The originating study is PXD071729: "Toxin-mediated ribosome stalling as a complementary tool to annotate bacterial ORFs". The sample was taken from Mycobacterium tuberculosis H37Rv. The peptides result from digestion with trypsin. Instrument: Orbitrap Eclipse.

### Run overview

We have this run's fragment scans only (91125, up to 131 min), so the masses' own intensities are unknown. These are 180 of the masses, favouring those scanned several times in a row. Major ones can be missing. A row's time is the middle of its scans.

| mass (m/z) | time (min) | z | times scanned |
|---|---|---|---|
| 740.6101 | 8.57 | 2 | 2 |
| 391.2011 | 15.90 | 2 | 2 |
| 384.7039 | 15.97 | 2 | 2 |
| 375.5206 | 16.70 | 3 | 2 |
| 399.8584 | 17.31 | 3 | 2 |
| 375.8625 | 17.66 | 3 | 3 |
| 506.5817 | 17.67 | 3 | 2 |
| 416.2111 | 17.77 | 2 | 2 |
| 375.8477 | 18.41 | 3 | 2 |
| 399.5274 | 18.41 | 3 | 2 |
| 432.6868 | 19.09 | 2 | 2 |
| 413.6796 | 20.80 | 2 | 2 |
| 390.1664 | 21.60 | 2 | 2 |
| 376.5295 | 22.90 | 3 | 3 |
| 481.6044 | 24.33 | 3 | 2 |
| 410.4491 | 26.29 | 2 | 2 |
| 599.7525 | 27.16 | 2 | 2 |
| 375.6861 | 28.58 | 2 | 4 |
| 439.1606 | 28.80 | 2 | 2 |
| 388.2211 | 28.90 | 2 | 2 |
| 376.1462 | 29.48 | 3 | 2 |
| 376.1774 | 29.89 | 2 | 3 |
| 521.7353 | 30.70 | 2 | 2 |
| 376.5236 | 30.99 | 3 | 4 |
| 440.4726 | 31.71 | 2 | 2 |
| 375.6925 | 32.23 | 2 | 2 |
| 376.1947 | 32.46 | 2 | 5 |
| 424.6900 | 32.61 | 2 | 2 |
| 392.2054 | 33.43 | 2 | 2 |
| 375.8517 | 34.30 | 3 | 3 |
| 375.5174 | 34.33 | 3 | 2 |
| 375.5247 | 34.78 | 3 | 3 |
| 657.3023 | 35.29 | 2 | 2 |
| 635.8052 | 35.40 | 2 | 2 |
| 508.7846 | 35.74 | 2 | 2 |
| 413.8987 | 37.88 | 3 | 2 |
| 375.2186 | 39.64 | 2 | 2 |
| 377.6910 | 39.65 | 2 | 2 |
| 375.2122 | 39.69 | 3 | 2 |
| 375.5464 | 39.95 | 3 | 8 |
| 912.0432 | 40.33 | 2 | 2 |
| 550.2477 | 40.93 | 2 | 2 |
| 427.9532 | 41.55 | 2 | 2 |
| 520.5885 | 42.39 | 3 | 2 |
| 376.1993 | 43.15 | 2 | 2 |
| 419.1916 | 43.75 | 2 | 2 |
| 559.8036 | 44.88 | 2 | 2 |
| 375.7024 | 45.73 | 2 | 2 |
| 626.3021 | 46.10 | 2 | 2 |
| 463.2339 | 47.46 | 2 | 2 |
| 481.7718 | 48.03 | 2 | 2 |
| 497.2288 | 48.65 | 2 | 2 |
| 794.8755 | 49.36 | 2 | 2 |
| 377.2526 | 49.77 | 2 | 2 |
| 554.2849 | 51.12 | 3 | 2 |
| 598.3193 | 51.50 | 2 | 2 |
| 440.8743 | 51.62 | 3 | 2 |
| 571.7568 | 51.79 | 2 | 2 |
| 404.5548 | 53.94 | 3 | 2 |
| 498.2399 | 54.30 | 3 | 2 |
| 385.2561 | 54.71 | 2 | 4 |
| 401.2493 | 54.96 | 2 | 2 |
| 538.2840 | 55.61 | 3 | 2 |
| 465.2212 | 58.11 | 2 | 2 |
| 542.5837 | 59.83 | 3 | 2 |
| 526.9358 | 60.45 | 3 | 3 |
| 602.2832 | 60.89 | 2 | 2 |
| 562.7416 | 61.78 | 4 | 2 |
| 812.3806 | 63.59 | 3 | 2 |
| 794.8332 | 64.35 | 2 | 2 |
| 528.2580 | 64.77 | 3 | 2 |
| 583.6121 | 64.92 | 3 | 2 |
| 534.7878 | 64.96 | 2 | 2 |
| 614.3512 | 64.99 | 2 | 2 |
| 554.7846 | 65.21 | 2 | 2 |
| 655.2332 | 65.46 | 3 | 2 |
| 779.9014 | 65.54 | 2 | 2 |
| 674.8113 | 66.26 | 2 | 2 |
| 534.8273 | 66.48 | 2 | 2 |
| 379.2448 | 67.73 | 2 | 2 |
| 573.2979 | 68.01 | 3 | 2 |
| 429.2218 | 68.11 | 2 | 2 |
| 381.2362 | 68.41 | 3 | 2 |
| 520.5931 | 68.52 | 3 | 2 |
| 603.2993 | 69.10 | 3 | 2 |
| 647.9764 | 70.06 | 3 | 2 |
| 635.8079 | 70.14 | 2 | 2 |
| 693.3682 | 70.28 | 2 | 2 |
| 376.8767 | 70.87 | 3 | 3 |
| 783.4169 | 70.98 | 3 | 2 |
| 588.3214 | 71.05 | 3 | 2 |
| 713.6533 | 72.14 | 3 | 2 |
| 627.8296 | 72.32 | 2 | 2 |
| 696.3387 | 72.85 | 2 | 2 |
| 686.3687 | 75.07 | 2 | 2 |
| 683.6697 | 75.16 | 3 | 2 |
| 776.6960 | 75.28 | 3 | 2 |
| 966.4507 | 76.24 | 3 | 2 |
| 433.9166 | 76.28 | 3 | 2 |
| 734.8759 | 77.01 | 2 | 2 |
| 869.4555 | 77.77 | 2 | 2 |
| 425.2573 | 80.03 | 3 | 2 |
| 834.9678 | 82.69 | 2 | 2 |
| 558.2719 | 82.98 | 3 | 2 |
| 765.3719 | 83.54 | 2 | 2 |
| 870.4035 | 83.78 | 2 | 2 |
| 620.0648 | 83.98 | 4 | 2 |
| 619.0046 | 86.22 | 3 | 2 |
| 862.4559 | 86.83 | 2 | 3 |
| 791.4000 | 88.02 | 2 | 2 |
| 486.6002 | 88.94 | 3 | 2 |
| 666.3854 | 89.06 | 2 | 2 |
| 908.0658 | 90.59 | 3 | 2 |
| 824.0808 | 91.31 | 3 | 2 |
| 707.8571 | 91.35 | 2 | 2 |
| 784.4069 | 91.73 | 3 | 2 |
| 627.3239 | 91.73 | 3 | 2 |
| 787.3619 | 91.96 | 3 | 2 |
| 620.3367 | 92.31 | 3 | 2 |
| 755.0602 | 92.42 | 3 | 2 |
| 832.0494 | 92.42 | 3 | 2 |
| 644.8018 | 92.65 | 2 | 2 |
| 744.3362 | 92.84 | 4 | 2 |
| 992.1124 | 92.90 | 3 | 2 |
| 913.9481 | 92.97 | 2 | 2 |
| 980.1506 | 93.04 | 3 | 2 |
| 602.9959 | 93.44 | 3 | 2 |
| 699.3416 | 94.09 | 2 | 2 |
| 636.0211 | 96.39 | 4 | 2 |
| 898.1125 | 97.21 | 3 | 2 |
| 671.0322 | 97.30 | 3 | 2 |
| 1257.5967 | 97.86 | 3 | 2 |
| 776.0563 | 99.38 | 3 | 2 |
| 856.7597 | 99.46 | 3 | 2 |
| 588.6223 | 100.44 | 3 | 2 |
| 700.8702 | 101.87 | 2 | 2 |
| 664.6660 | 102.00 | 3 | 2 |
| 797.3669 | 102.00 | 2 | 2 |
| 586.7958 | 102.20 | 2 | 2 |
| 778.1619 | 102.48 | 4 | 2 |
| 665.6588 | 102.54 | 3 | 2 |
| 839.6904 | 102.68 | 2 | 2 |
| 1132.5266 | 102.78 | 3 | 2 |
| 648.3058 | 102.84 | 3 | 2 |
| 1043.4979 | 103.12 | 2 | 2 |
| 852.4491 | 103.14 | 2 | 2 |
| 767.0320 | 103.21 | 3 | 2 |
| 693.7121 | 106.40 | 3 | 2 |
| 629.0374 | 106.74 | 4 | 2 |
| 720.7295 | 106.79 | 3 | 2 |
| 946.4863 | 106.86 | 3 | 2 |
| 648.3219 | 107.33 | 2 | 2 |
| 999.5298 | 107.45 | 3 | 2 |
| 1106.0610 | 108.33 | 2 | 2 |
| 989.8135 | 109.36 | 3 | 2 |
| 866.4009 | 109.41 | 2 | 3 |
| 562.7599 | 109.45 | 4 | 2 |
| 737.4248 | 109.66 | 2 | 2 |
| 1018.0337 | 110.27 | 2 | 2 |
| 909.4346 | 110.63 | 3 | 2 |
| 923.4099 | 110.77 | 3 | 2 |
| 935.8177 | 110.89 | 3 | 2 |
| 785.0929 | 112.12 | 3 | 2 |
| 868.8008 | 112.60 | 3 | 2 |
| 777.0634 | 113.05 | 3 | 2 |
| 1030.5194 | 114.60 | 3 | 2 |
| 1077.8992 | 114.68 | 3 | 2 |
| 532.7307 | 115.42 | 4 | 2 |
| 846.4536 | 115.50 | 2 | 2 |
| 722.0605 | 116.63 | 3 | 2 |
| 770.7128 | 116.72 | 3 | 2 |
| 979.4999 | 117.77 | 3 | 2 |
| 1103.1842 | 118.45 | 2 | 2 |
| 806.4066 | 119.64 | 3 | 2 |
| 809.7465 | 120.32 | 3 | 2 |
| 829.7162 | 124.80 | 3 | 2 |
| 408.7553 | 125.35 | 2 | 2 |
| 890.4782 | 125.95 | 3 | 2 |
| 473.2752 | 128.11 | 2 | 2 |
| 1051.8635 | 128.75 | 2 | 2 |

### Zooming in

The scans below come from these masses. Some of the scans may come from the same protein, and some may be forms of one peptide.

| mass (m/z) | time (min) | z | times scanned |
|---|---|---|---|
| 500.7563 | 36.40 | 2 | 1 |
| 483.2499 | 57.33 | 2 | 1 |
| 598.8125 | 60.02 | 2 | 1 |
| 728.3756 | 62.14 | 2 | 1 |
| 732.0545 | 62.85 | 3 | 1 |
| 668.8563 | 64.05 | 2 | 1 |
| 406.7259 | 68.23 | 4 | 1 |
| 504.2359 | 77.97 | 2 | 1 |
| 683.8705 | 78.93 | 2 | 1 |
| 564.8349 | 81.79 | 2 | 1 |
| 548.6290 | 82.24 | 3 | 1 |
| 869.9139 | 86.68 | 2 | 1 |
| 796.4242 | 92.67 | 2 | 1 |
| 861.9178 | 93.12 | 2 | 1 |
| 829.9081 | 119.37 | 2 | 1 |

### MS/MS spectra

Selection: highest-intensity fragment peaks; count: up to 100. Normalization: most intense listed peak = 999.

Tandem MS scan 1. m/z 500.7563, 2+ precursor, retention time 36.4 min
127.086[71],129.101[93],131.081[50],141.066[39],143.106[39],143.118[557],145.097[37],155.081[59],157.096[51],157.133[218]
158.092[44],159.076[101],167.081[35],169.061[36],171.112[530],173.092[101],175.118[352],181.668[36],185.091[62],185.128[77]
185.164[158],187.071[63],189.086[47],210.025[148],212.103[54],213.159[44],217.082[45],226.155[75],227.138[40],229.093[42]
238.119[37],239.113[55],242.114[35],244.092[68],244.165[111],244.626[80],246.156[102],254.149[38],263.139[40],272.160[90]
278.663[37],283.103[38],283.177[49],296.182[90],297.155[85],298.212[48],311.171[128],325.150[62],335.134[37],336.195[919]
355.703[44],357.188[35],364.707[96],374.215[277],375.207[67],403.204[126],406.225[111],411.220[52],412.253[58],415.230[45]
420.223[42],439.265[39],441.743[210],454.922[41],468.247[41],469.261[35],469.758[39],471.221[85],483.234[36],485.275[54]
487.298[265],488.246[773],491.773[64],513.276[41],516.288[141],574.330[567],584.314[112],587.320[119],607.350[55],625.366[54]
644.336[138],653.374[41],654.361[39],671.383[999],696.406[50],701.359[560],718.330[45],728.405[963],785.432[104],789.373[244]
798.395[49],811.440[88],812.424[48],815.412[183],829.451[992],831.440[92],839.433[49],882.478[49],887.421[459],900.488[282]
Peaks accounted for: [(143.118, "a(2)"), (158.092, "y(1)-NH3"), (171.112, "b(2)"), (175.118, "y(1)"), (244.092, "int. GEG"), (254.149, "int. GVP"), (272.160, "a(3)"), (311.171, "int. GGVP"), (471.221, "y(4)-NH3"), (488.246, "y(4)"), (587.320, "y(5)"), (644.336, "y(6)"), (701.359, "y(7)"), (887.421, "y(9)")]
Matches:
#1 LGEGGVPTDR - very strong
Source protein: Iron-sulfur cluster assembly SufBD family protein Rv1462 (Rv1462, P9WFP5) (or a close relative)
Probable co-eluting peptide: VATGPSIQAR, 2+, precursor 500.28. Ions: y(2) 246.156, y(3) 374.215, y(4) 487.298, y(5) 574.330, y(6) 671.383, y(7) 728.405, y(8) 829.451, y(9) 900.488

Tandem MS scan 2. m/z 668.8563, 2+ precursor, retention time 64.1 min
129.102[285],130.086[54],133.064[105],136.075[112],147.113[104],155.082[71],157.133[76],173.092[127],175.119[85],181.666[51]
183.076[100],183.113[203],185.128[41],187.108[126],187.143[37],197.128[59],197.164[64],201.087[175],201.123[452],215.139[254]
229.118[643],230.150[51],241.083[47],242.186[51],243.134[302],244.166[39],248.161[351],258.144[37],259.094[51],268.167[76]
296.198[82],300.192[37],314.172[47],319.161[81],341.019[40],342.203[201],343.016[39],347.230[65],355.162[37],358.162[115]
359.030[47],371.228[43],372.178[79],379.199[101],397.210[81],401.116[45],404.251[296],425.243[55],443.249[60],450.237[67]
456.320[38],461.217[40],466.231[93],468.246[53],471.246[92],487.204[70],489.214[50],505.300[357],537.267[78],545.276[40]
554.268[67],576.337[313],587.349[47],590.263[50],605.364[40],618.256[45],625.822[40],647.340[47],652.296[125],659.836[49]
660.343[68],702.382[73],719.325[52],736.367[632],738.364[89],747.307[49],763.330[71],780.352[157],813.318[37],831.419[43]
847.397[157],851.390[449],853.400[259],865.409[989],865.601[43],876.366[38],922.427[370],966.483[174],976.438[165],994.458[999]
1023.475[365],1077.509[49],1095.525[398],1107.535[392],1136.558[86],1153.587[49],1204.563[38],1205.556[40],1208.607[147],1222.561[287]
Peaks accounted for: [(136.075, "Imm-Y"), (175.119, "y(1)"), (242.186, "b(2)"), (371.228, "b(3)"), (660.343, "prec-NH3++"), (847.397, "b(7)-NH3"), (853.400, "y(7)"), (966.483, "y(8)"), (1077.509, "y(9)-H2O"), (1095.525, "y(9)"), (1208.607, "y(10)")]
Matches:
#1 KIEIGC[Carbamidomethyl]YQGLR - strong
Source protein: Small ribosomal subunit protein uS13 (rpsM, P9WH61)
Probable co-eluting peptide: LDLEEC[Carbamidomethyl]ATGVTK, 2+, precursor 668.33. Ions: y(1) 147.113, b(2) 229.118, y(2) 248.161, b(3) 342.203, y(3) 347.230, y(4) 404.251, b(4) 471.246, y(5) 505.300, y(6) 576.337, y(7) 736.367, y(8) 865.409, y(10) 1107.535, y(11) 1222.561

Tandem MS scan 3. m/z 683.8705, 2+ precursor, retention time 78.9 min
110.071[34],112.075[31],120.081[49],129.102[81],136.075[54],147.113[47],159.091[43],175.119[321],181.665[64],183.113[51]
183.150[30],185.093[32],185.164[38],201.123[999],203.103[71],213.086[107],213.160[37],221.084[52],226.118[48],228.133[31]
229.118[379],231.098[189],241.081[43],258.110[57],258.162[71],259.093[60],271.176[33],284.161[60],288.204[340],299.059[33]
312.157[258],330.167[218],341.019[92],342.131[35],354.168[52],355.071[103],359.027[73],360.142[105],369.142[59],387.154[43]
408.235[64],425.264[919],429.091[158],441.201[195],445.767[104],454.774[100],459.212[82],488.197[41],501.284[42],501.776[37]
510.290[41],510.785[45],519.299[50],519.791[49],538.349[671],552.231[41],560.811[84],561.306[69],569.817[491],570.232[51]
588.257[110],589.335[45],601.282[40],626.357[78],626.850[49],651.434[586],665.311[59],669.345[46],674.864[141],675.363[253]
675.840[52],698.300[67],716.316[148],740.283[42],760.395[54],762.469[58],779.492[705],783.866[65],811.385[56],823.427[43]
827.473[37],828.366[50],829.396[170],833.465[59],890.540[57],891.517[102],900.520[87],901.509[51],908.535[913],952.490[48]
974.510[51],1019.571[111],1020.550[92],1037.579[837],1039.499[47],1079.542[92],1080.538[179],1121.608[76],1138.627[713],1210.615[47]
Peaks accounted for: [(110.071, "Imm-H"), (175.119, "y(1)"), (201.123, "a(2)"), (203.103, "int. TE-CO"), (213.086, "int. TE-H2O"), (229.118, "b(2)"), (231.098, "int. TE"), (241.081, "int. EE-H2O"), (258.110, "int. EQ"), (259.093, "int. EE"), (271.176, "y(2)-NH3"), (288.204, "y(2)"), (312.157, "b(3)-H2O"), (330.167, "b(3)"), (342.131, "int. TEE-H2O"), (360.142, "int. TEE"), (369.142, "int. EEQ-H2O"), (387.154, "int. EEQ"), (408.235, "y(3)-NH3"), (425.264, "y(3)"), (441.201, "b(4)-H2O"), (445.767, "y(7)-H2O++"), (454.774, "y(7)++"), (459.212, "b(4)"), (510.290, "y(8)-H2O++"), (510.785, "y(8)-NH3++"), (519.299, "y(8)++"), (538.349, "y(4)"), (560.811, "y(9)-H2O++"), (561.306, "y(9)-NH3++"), (569.817, "y(9)++"), (588.257, "b(5)"), (626.357, "y(10)++"), (651.434, "y(5)"), (674.864, "prec-H2O++"), (675.363, "prec-NH3++"), (698.300, "b(6)-H2O"), (716.316, "b(6)"), (762.469, "y(6)-NH3"), (779.492, "y(6)"), (811.385, "b(7)-H2O"), (829.396, "b(7)"), (891.517, "y(7)-NH3"), (908.535, "y(7)"), (1019.571, "y(8)-H2O"), (1020.550, "y(8)-NH3"), (1037.579, "y(8)"), (1079.542, "b(9)"), (1121.608, "y(9)-NH3"), (1138.627, "y(9)")]
Matches:
#1 DLTEEQLIHLR - very strong
Source protein: Small ribosomal subunit protein uS13 (rpsM, P9WH61)

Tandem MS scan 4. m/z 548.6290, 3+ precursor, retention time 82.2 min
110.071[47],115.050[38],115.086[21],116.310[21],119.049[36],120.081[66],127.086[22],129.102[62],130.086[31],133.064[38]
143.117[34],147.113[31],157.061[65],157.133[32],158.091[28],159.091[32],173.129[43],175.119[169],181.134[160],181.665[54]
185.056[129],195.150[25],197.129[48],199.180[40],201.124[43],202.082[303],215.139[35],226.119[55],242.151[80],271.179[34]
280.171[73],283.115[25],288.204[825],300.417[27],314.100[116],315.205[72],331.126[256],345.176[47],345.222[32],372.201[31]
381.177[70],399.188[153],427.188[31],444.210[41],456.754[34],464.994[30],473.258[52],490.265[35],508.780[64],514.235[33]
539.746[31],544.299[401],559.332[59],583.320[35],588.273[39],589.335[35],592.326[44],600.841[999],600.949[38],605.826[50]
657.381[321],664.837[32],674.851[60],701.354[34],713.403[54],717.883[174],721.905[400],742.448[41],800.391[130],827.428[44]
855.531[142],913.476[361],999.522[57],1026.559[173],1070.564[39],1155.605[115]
Peaks accounted for: [(158.091, "y(1)-NH3"), (175.119, "y(1)"), (185.056, "b(2)-NH3"), (202.082, "b(2)"), (271.179, "y(2)-NH3"), (280.171, "y(4)++"), (288.204, "y(2)"), (314.100, "b(3)-NH3"), (331.126, "b(3)"), (427.188, "b(4)-NH3"), (444.210, "b(4)"), (473.258, "y(8)++"), (508.780, "y(9)++"), (544.299, "y(10)++"), (559.332, "y(4)"), (592.326, "y(11)-NH3++"), (600.841, "y(11)++"), (657.381, "y(12)++"), (721.905, "y(13)++"), (999.522, "y(9)-NH3"), (1070.564, "y(10)-NH3")]
Matches:
#1 SNEILAATGIDRDLR - very strong
Source protein: Small ribosomal subunit protein uS13 (rpsM, P9WH61)

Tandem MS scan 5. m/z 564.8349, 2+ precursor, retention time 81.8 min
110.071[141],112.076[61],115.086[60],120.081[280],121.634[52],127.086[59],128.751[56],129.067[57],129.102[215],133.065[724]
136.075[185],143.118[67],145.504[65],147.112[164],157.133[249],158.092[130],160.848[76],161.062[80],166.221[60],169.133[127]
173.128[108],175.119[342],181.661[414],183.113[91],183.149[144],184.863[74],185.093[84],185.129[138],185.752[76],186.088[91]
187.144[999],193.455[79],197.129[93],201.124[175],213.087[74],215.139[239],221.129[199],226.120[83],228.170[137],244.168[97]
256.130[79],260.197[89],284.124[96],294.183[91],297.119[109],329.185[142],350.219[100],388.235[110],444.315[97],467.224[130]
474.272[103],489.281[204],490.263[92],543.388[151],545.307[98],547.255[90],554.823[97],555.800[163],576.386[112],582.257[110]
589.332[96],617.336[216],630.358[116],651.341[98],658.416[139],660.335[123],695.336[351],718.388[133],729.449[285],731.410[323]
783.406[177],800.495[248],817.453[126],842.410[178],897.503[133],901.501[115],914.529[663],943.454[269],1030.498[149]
Peaks accounted for: [(129.102, "y(1)-H2O"), (147.112, "y(1)"), (187.144, "a(2)"), (197.129, "b(2)-H2O"), (215.139, "b(2)"), (260.197, "y(2)"), (329.185, "b(3)"), (444.315, "y(4)"), (543.388, "y(5)"), (658.416, "y(6)"), (729.449, "y(7)"), (800.495, "y(8)"), (897.503, "y(9)-NH3"), (914.529, "y(9)")]
Matches:
#1 TLNAADVALLK - very strong
Source protein: Isoniazid-induced protein IniC (iniC, P9WJ95)
Probable co-eluting peptide: VHLLLATQSLQTGGVR, 3+, precursor 565.00. Ions: y(1) 175.119, b(3) 350.219, y(5) 489.281, b(5) 576.386, y(6) 617.336, y(8) 817.453

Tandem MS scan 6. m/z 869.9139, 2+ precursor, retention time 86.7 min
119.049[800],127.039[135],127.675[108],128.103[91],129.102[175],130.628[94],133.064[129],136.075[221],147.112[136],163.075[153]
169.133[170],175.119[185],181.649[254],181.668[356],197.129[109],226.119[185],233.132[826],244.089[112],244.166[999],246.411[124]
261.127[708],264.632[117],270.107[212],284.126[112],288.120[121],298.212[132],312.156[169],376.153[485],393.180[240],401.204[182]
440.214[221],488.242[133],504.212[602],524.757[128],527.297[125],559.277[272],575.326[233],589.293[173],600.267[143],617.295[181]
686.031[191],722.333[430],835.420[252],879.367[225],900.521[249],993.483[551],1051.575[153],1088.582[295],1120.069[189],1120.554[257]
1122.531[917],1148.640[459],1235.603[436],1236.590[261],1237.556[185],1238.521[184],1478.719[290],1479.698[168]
Peaks accounted for: [(129.102, "y(1)-H2O"), (136.075, "Imm-Y"), (147.112, "y(1)"), (197.129, "b(2)-CH4SO"), (233.132, "a(2)"), (244.166, "y(2)"), (261.127, "b(2)"), (270.107, "int. ESA-H2O"), (288.120, "int. ESA"), (312.156, "b(3)-CH4SO"), (376.153, "b(3)"), (401.204, "int. IESA"), (440.214, "b(4)-CH4SO"), (488.242, "y(4)"), (504.212, "b(4)"), (559.277, "y(5)"), (600.267, "b(5)-NH3"), (617.295, "b(5)"), (722.333, "y(6)"), (835.420, "y(7)"), (993.483, "y(9)"), (1122.531, "y(10)"), (1235.603, "y(11)"), (1478.719, "y(13)")]
Matches:
#1 M[Oxidation]LDQIESALYAEDPK - very strong
Source protein: Probable conserved transmembrane protein (Rv2169c, O53503)

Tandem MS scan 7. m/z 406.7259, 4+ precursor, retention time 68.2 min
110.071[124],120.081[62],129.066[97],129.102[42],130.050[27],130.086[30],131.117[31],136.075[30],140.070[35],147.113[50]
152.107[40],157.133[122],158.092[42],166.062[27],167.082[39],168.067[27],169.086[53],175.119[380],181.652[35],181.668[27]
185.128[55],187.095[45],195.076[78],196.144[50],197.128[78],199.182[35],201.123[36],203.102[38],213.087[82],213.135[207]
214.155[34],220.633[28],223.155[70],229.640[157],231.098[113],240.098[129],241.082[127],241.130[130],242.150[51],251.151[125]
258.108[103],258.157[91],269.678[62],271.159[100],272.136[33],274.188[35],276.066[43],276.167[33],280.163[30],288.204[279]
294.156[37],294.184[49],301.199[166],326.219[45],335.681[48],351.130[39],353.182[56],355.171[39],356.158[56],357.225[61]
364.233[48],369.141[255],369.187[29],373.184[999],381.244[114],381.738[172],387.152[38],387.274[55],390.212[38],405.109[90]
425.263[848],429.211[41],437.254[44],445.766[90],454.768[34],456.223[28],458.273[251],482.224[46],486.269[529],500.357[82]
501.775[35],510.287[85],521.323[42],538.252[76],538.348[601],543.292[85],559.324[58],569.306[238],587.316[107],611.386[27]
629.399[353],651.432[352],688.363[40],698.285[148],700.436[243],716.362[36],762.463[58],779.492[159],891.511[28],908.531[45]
Relative to scan 3, the neutral mass is about 257.15 Da heavier. Recurring here: that scan's y(1), y(2), y(3), y(4), y(5), y(6), y(7) and y(7)++. Shifted by that mass: that scan's b(2) to 486.269 (b(4) here), b(3) to 587.316 (b(5) here), b(4) to 716.362 (b(6) here).
Peaks accounted for: [(110.071, "Imm-H"), (158.092, "y(1)-NH3"), (175.119, "y(1)"), (187.095, "b(3)++"), (203.102, "int. TE-CO"), (213.087, "int. TE-H2O"), (213.135, "y(3)++"), (214.155, "int. QL-CO"), (223.155, "int. IH-CO"), (231.098, "int. TE"), (240.098, "int. EQ-H2O"), (241.130, "b(2)-NH3"), (242.150, "int. QL"), (251.151, "int. IH"), (258.108, "int. EQ"), (258.157, "b(2)"), (269.678, "y(4)++"), (272.136, "int. RD"), (288.204, "y(2)"), (326.219, "y(5)++"), (355.171, "b(3)-H2O"), (356.158, "b(3)-NH3"), (364.233, "int. LIH"), (369.141, "int. EEQ-H2O"), (373.184, "b(3)"), (381.738, "y(6)-NH3++"), (387.152, "int. EEQ"), (425.263, "y(3)"), (445.766, "y(7)-H2O++"), (454.768, "y(7)++"), (458.273, "a(4)"), (486.269, "b(4)"), (510.287, "y(8)-H2O++"), (521.323, "y(4)-NH3"), (538.348, "y(4)"), (559.324, "a(5)"), (569.306, "b(5)-H2O"), (587.316, "b(5)"), (651.432, "y(5)"), (688.363, "a(6)"), (716.362, "b(6)"), (762.463, "y(6)-NH3"), (779.492, "y(6)"), (891.511, "y(7)-NH3"), (908.531, "y(7)")]
Matches:
#1 TRDLTEEQLIHLR - very strong
Source protein: Small ribosomal subunit protein uS13 (rpsM, P9WH61)
Probable co-eluting peptide: LAELLVR, 2+, precursor 407.26. Ions: b(2) 185.128, y(2) 274.188, y(3) 387.274, y(4) 500.357, y(5) 629.399, y(6) 700.436

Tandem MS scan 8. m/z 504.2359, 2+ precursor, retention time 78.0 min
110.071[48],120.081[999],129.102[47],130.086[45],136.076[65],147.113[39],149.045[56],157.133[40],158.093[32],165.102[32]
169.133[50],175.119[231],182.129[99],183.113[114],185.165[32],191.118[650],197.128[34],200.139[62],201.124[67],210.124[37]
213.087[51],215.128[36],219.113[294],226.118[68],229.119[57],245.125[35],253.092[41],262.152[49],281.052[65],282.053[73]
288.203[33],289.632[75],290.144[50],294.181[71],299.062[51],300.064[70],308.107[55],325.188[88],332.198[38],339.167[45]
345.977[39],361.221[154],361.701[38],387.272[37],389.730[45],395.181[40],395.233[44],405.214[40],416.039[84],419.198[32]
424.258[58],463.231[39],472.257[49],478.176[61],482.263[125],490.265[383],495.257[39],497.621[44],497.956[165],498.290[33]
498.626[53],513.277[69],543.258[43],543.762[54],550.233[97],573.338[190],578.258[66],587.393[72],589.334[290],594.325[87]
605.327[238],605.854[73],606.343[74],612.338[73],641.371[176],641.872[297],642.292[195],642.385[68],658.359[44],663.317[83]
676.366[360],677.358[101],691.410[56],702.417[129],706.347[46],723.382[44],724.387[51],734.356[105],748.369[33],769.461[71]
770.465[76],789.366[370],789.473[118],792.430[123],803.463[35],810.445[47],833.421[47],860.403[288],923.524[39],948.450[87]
Peaks accounted for: [(120.081, "Imm-F"), (129.102, "y(1)-H2O"), (130.086, "y(1)-NH3"), (147.113, "y(1)"), (191.118, "a(2)"), (219.113, "b(2)"), (294.181, "y(2)"), (395.181, "y(6)++"), (395.233, "y(3)"), (482.263, "y(4)"), (642.292, "y(5)"), (789.366, "y(6)"), (860.403, "y(7)")]
Matches:
#1 FAFC[Carbamidomethyl]STFK - very strong
Source protein: Beta-lactamase (blaC, P9WKD3)
Probable co-eluting peptide: VPQVSTPTLVEVSR, 3+, precursor 504.62. Ions: y(1) 175.119, b(2) 197.128, y(2) 262.152, b(3) 325.188, y(3) 361.221, b(4) 424.258, y(4) 490.265, y(5) 589.334, b(6) 612.338, y(6) 702.417, y(7) 803.463, b(9) 923.524

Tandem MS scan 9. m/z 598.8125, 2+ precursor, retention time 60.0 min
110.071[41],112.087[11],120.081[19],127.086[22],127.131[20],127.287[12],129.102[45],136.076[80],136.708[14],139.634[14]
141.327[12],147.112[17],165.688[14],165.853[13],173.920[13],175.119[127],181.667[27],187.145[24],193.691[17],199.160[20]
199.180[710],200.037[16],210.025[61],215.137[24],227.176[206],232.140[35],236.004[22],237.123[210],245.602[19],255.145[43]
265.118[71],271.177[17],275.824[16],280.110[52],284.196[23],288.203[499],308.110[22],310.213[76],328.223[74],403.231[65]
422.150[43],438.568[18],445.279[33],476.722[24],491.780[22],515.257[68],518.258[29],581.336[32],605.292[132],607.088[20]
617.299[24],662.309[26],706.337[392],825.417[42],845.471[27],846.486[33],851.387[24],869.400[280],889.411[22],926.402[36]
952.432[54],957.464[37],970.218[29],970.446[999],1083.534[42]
Peaks accounted for: [(112.087, "Imm-R-NH3"), (136.076, "Imm-Y"), (175.119, "y(1)"), (187.145, "int. IT-CO"), (199.180, "a(2)"), (215.137, "int. IT"), (227.176, "b(2)"), (237.123, "int. TY-CO"), (265.118, "int. TY"), (271.177, "y(2)-NH3"), (288.203, "y(2)"), (310.213, "b(3)-H2O"), (328.223, "b(3)"), (403.231, "y(3)"), (476.722, "y(8)-H2O++"), (518.258, "y(4)"), (605.292, "y(5)"), (706.337, "y(6)"), (851.387, "y(7)-H2O"), (869.400, "y(7)"), (952.432, "y(8)-H2O"), (970.446, "y(8)"), (1083.534, "y(9)")]
Matches:
#1 LITYTSDDIR - very strong
Source protein: Beta-lactamase (blaC, P9WKD3)

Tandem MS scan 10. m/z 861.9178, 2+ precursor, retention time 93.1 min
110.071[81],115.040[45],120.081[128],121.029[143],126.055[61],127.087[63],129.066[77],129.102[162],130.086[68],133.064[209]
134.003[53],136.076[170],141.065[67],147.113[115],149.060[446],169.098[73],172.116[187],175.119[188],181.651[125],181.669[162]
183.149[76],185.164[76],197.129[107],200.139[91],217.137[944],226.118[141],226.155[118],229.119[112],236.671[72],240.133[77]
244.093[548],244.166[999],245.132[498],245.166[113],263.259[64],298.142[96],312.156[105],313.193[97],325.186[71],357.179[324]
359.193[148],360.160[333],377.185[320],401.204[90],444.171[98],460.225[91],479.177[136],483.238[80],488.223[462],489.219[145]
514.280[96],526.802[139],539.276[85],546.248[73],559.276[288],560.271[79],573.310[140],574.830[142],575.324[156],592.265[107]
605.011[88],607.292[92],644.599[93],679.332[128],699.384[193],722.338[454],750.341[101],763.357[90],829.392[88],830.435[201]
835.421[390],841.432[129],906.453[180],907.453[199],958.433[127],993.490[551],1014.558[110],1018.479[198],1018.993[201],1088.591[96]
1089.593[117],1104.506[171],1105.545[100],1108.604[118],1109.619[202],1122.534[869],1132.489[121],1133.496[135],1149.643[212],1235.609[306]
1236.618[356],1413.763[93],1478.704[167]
Compared with scan 6, this peptide measures about 15.99 Da lighter. Shared peaks include scan 6's y(1), y(2), y(5), y(6), y(7), y(9), y(10) and y(13). Shifted by that mass: that scan's b(2) to 245.132, b(3) to 360.160, b(4) to 488.223.
Peaks accounted for: [(129.102, "y(1)-H2O"), (130.086, "y(1)-NH3"), (136.076, "Imm-Y"), (147.113, "y(1)"), (217.137, "a(2)"), (226.155, "y(2)-H2O"), (229.119, "int. LD"), (244.093, "int. DQ"), (244.166, "y(2)"), (245.132, "b(2)"), (357.179, "int. LDQ"), (359.193, "y(3)"), (360.160, "b(3)"), (401.204, "int. IESA"), (460.225, "a(4)"), (479.177, "int. YAED"), (488.223, "b(4)"), (559.276, "y(5)"), (722.338, "y(6)"), (835.421, "y(7)"), (906.453, "y(8)"), (907.453, "y(8) M+1"), (993.490, "y(9)"), (1122.534, "y(10)"), (1235.609, "b(11)"), (1236.618, "b(11) M+1"), (1478.704, "y(13)")]
Matches:
#1 MLDQIESALYAEDPK - very strong
Source protein: Probable conserved transmembrane protein (Rv2169c, O53503)

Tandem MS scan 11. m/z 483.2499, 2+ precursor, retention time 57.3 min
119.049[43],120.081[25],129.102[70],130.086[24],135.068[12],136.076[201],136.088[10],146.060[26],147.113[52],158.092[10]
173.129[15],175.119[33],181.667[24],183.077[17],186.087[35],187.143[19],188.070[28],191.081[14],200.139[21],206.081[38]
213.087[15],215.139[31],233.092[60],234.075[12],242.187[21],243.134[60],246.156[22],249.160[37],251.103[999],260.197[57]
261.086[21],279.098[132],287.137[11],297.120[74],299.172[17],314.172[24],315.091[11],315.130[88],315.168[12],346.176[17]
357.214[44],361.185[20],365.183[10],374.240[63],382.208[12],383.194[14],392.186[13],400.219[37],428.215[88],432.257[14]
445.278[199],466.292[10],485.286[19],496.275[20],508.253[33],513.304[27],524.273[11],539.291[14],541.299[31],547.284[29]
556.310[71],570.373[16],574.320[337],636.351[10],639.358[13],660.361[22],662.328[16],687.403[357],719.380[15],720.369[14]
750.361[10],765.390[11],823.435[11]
Peaks accounted for: [(129.102, "y(1)-H2O"), (130.086, "y(1)-NH3"), (136.076, "Imm-Y"), (147.113, "y(1)"), (158.092, "int. AN-CO"), (186.087, "int. AN"), (215.139, "int. IE-CO"), (242.187, "y(2)-H2O"), (243.134, "int. IE"), (251.103, "a(2)"), (260.197, "y(2)"), (261.086, "b(2)-H2O"), (279.098, "b(2)"), (297.120, "int. EAN-H2O"), (299.172, "int. ANL"), (314.172, "int. IEA"), (315.130, "int. EAN"), (357.214, "y(3)-NH3"), (374.240, "y(3)"), (392.186, "b(3)"), (428.215, "int. IEAN"), (445.278, "y(4)"), (556.310, "y(5)-H2O"), (574.320, "y(5)"), (687.403, "y(6)")]
Matches:
#1 DYIEANLK - very strong
Source protein: Small ribosomal subunit protein uS13 (rpsM, P9WH61)

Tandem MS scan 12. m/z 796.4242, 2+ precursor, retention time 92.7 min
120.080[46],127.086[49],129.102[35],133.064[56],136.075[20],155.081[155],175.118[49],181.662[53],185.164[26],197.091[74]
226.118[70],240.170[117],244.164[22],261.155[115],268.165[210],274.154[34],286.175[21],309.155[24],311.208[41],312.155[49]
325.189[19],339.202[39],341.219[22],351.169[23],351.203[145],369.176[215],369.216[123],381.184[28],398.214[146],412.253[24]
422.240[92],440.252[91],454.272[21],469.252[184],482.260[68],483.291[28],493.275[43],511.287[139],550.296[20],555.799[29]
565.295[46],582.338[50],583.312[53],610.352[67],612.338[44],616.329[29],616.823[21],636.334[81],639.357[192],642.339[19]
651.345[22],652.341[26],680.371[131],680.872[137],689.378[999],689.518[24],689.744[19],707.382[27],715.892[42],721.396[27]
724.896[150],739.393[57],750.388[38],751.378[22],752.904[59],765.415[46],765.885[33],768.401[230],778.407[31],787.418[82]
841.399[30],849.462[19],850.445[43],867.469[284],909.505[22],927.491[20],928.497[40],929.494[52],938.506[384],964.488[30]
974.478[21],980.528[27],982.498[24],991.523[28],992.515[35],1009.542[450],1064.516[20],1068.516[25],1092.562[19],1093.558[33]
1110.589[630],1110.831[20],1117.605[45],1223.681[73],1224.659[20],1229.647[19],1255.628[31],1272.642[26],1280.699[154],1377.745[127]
Peaks accounted for: [(127.086, "int. PG-CO"), (129.102, "y(1)-H2O"), (155.081, "int. PG"), (197.091, "b(2)-H2O"), (226.118, "int. APG"), (261.155, "y(2)"), (268.165, "int. PGL"), (286.175, "int. LTA"), (312.155, "b(3)"), (339.202, "int. APGL"), (351.169, "b(4)-H2O"), (369.176, "b(4)"), (369.216, "int. PGLT"), (381.184, "y(3)-NH3"), (398.214, "y(3)"), (440.252, "int. PGLTA"), (469.252, "y(4)"), (482.260, "b(5)"), (511.287, "int. PGLTAA"), (555.799, "y(11)++"), (565.295, "b(6)-H2O"), (582.338, "y(5)"), (583.312, "b(6)"), (612.338, "y(12)++"), (636.334, "b(7)-H2O"), (639.357, "y(6)"), (680.371, "y(14)-H2O++"), (680.872, "y(14)-H2O++ M+1"), (689.378, "y(14)++"), (715.892, "y(15)-H2O++"), (724.896, "y(15)++"), (750.388, "y(7)-H2O"), (751.378, "y(7)-NH3"), (768.401, "y(7)"), (787.418, "prec-H2O++"), (849.462, "y(8)-H2O"), (850.445, "y(8)-NH3"), (867.469, "y(8)"), (938.506, "y(9)"), (991.523, "y(10)-H2O"), (1009.542, "y(10)"), (1093.558, "y(11)-NH3"), (1110.589, "y(11)"), (1223.681, "y(12)"), (1280.699, "y(13)"), (1377.745, "y(14)")]
Matches:
#1 [Acetyl]-TAPGLTAAVEGIAHNK - very strong
Source protein: Iron-sulfur cluster assembly SufBD family protein Rv1462 (Rv1462, P9WFP5) (or a close relative)

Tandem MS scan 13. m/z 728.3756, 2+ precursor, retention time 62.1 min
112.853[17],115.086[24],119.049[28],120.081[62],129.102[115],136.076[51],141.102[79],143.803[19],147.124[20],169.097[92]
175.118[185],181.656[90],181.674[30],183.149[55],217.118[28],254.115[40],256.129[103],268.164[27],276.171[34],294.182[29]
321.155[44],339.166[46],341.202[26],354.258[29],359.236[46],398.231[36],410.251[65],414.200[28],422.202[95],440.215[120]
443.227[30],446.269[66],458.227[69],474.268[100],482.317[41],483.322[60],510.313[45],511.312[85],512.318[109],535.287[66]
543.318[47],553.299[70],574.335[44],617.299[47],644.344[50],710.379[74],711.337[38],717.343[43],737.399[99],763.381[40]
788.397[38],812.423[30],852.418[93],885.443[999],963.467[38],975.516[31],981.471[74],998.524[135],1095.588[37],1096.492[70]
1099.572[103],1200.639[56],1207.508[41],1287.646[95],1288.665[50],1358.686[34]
Peaks accounted for: [(141.102, "a(2)"), (169.097, "b(2)"), (175.118, "y(1)"), (256.129, "b(3)"), (339.166, "b(4)-H2O"), (440.215, "b(5)-H2O"), (443.227, "y(9)++"), (458.227, "b(5)"), (474.268, "y(4)"), (553.299, "b(6)-H2O"), (717.343, "y(7)"), (788.397, "y(8)"), (885.443, "y(9)"), (998.524, "y(10)"), (1095.588, "b(12)"), (1099.572, "y(11)"), (1200.639, "y(12)"), (1287.646, "y(13)"), (1358.686, "y(14)")]
Matches:
#1 PASTTLPAGADLADR - very strong
Source protein: Beta-lactamase (blaC, P9WKD3)

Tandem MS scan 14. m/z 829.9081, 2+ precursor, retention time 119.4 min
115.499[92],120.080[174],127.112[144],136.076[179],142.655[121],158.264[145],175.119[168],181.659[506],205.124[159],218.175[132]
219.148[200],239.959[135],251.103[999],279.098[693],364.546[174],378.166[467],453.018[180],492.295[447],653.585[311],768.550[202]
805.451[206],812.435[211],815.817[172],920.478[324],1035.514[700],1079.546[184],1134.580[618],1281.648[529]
Peaks accounted for: [(120.080, "Imm-F"), (136.076, "Imm-Y"), (175.119, "y(1)"), (251.103, "a(2)"), (279.098, "b(2)"), (378.166, "b(3)"), (492.295, "y(4)"), (805.451, "y(7)"), (920.478, "y(8)"), (1035.514, "y(9)"), (1134.580, "y(10)"), (1281.648, "y(11)")]
Matches:
#1 DYVFVDDVVDAFVR - very strong
Source protein: UDP-glucose 4-epimerase (galE1, P9WN67)

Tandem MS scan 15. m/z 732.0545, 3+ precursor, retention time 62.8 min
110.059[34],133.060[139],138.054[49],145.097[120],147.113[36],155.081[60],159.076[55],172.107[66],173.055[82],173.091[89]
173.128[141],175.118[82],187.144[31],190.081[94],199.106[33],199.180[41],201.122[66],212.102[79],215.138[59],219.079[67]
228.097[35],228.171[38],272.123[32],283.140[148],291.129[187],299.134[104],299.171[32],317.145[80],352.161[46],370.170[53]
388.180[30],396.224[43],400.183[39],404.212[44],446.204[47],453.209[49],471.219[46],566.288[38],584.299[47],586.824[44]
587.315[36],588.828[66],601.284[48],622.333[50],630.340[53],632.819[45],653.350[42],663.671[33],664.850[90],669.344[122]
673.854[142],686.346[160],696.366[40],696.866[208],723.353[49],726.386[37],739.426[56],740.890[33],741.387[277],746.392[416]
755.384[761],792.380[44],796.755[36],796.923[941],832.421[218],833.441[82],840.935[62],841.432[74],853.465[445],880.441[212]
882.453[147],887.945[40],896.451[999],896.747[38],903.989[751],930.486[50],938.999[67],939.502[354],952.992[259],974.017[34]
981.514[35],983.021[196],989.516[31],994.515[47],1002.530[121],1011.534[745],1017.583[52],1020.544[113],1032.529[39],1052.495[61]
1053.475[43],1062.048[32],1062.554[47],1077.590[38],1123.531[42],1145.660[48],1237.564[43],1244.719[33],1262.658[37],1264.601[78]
Peaks accounted for: [(145.097, "a(2)"), (155.081, "b(2)-H2O"), (159.076, "int. TG"), (173.091, "b(2)"), (173.128, "int. TV-CO"), (175.118, "y(1)"), (187.144, "int. TI-CO"), (201.122, "int. TV"), (212.102, "b(3)-H2O"), (215.138, "int. TI"), (299.134, "b(4)-H2O"), (317.145, "b(4)"), (370.170, "b(5)-H2O"), (388.180, "b(5)"), (471.219, "b(6)-H2O"), (584.299, "b(7)-H2O"), (587.315, "y(5)-NH3"), (588.828, "y(10)++"), (653.350, "y(11)++"), (664.850, "b(14)++"), (696.866, "y(12)++"), (726.386, "prec-NH3+++"), (746.392, "y(13)++"), (796.923, "y(14)++"), (853.465, "y(15)++"), (903.989, "y(16)++"), (930.486, "y(17)-H2O++"), (939.502, "y(17)++"), (974.017, "y(18)-H2O++"), (983.021, "y(18)++"), (1002.530, "y(9)-H2O"), (1011.534, "y(19)++"), (1020.544, "y(9)"), (1062.048, "y(20)++"), (1062.554, "y(20)++ M+1")]
Matches:
#1 ATGSATITVSERPGVYTQTVR - very strong
Source protein: Iron-sulfur cluster assembly SufBD family protein Rv1462 (Rv1462, P9WFP5) (or a close relative)

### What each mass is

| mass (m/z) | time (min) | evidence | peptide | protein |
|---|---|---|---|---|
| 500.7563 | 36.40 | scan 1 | LGEGGVPTDR | Rv1462 (or a close relative) |
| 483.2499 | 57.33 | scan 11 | DYIEANLK | rpsM |
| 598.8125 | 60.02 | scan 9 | LITYTSDDIR | blaC |
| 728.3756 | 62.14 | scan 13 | PASTTLPAGADLADR | blaC |
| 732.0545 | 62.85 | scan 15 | ATGSATITVSERPGVYTQTVR | Rv1462 (or a close relative) |
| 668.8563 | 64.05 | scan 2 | KIEIGC[Carbamidomethyl]YQGLR | rpsM |
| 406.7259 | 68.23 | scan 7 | TRDLTEEQLIHLR | rpsM |
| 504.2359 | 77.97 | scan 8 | FAFC[Carbamidomethyl]STFK | blaC |
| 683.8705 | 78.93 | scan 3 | DLTEEQLIHLR | rpsM |
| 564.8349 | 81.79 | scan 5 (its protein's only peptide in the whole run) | TLNAADVALLK | iniC (rests on one peptide) |
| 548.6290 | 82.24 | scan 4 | SNEILAATGIDRDLR | rpsM |
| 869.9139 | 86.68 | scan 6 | M[Oxidation]LDQIESALYAEDPK | Probable conserved transmembrane protein (O53503) |
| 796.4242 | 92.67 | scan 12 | [Acetyl]-TAPGLTAAVEGIAHNK | Rv1462 (or a close relative) |
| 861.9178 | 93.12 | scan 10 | MLDQIESALYAEDPK | Probable conserved transmembrane protein (O53503) |
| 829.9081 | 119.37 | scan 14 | DYVFVDDVVDAFVR | galE1 |

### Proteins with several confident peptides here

- Scans 1, 12 and 15: 3 peptides of Iron-sulfur cluster assembly SufBD family protein Rv1462 (Rv1462, P9WFP5). These scans cover residues 2-17, 57-77 and 83-92 of its 397 residues. Each could also come from a close relative.
- Scans 2, 3, 4, 7 and 11: 5 peptides of Small ribosomal subunit protein uS13 (rpsM, P9WH61). These scans cover residues 30-65 and 81-91 of its 124 residues.
- Scans 8, 9 and 13: 3 peptides of Beta-lactamase (blaC, P9WKD3). These scans cover residues 33-47, 80-87 and 106-115 of its 307 residues.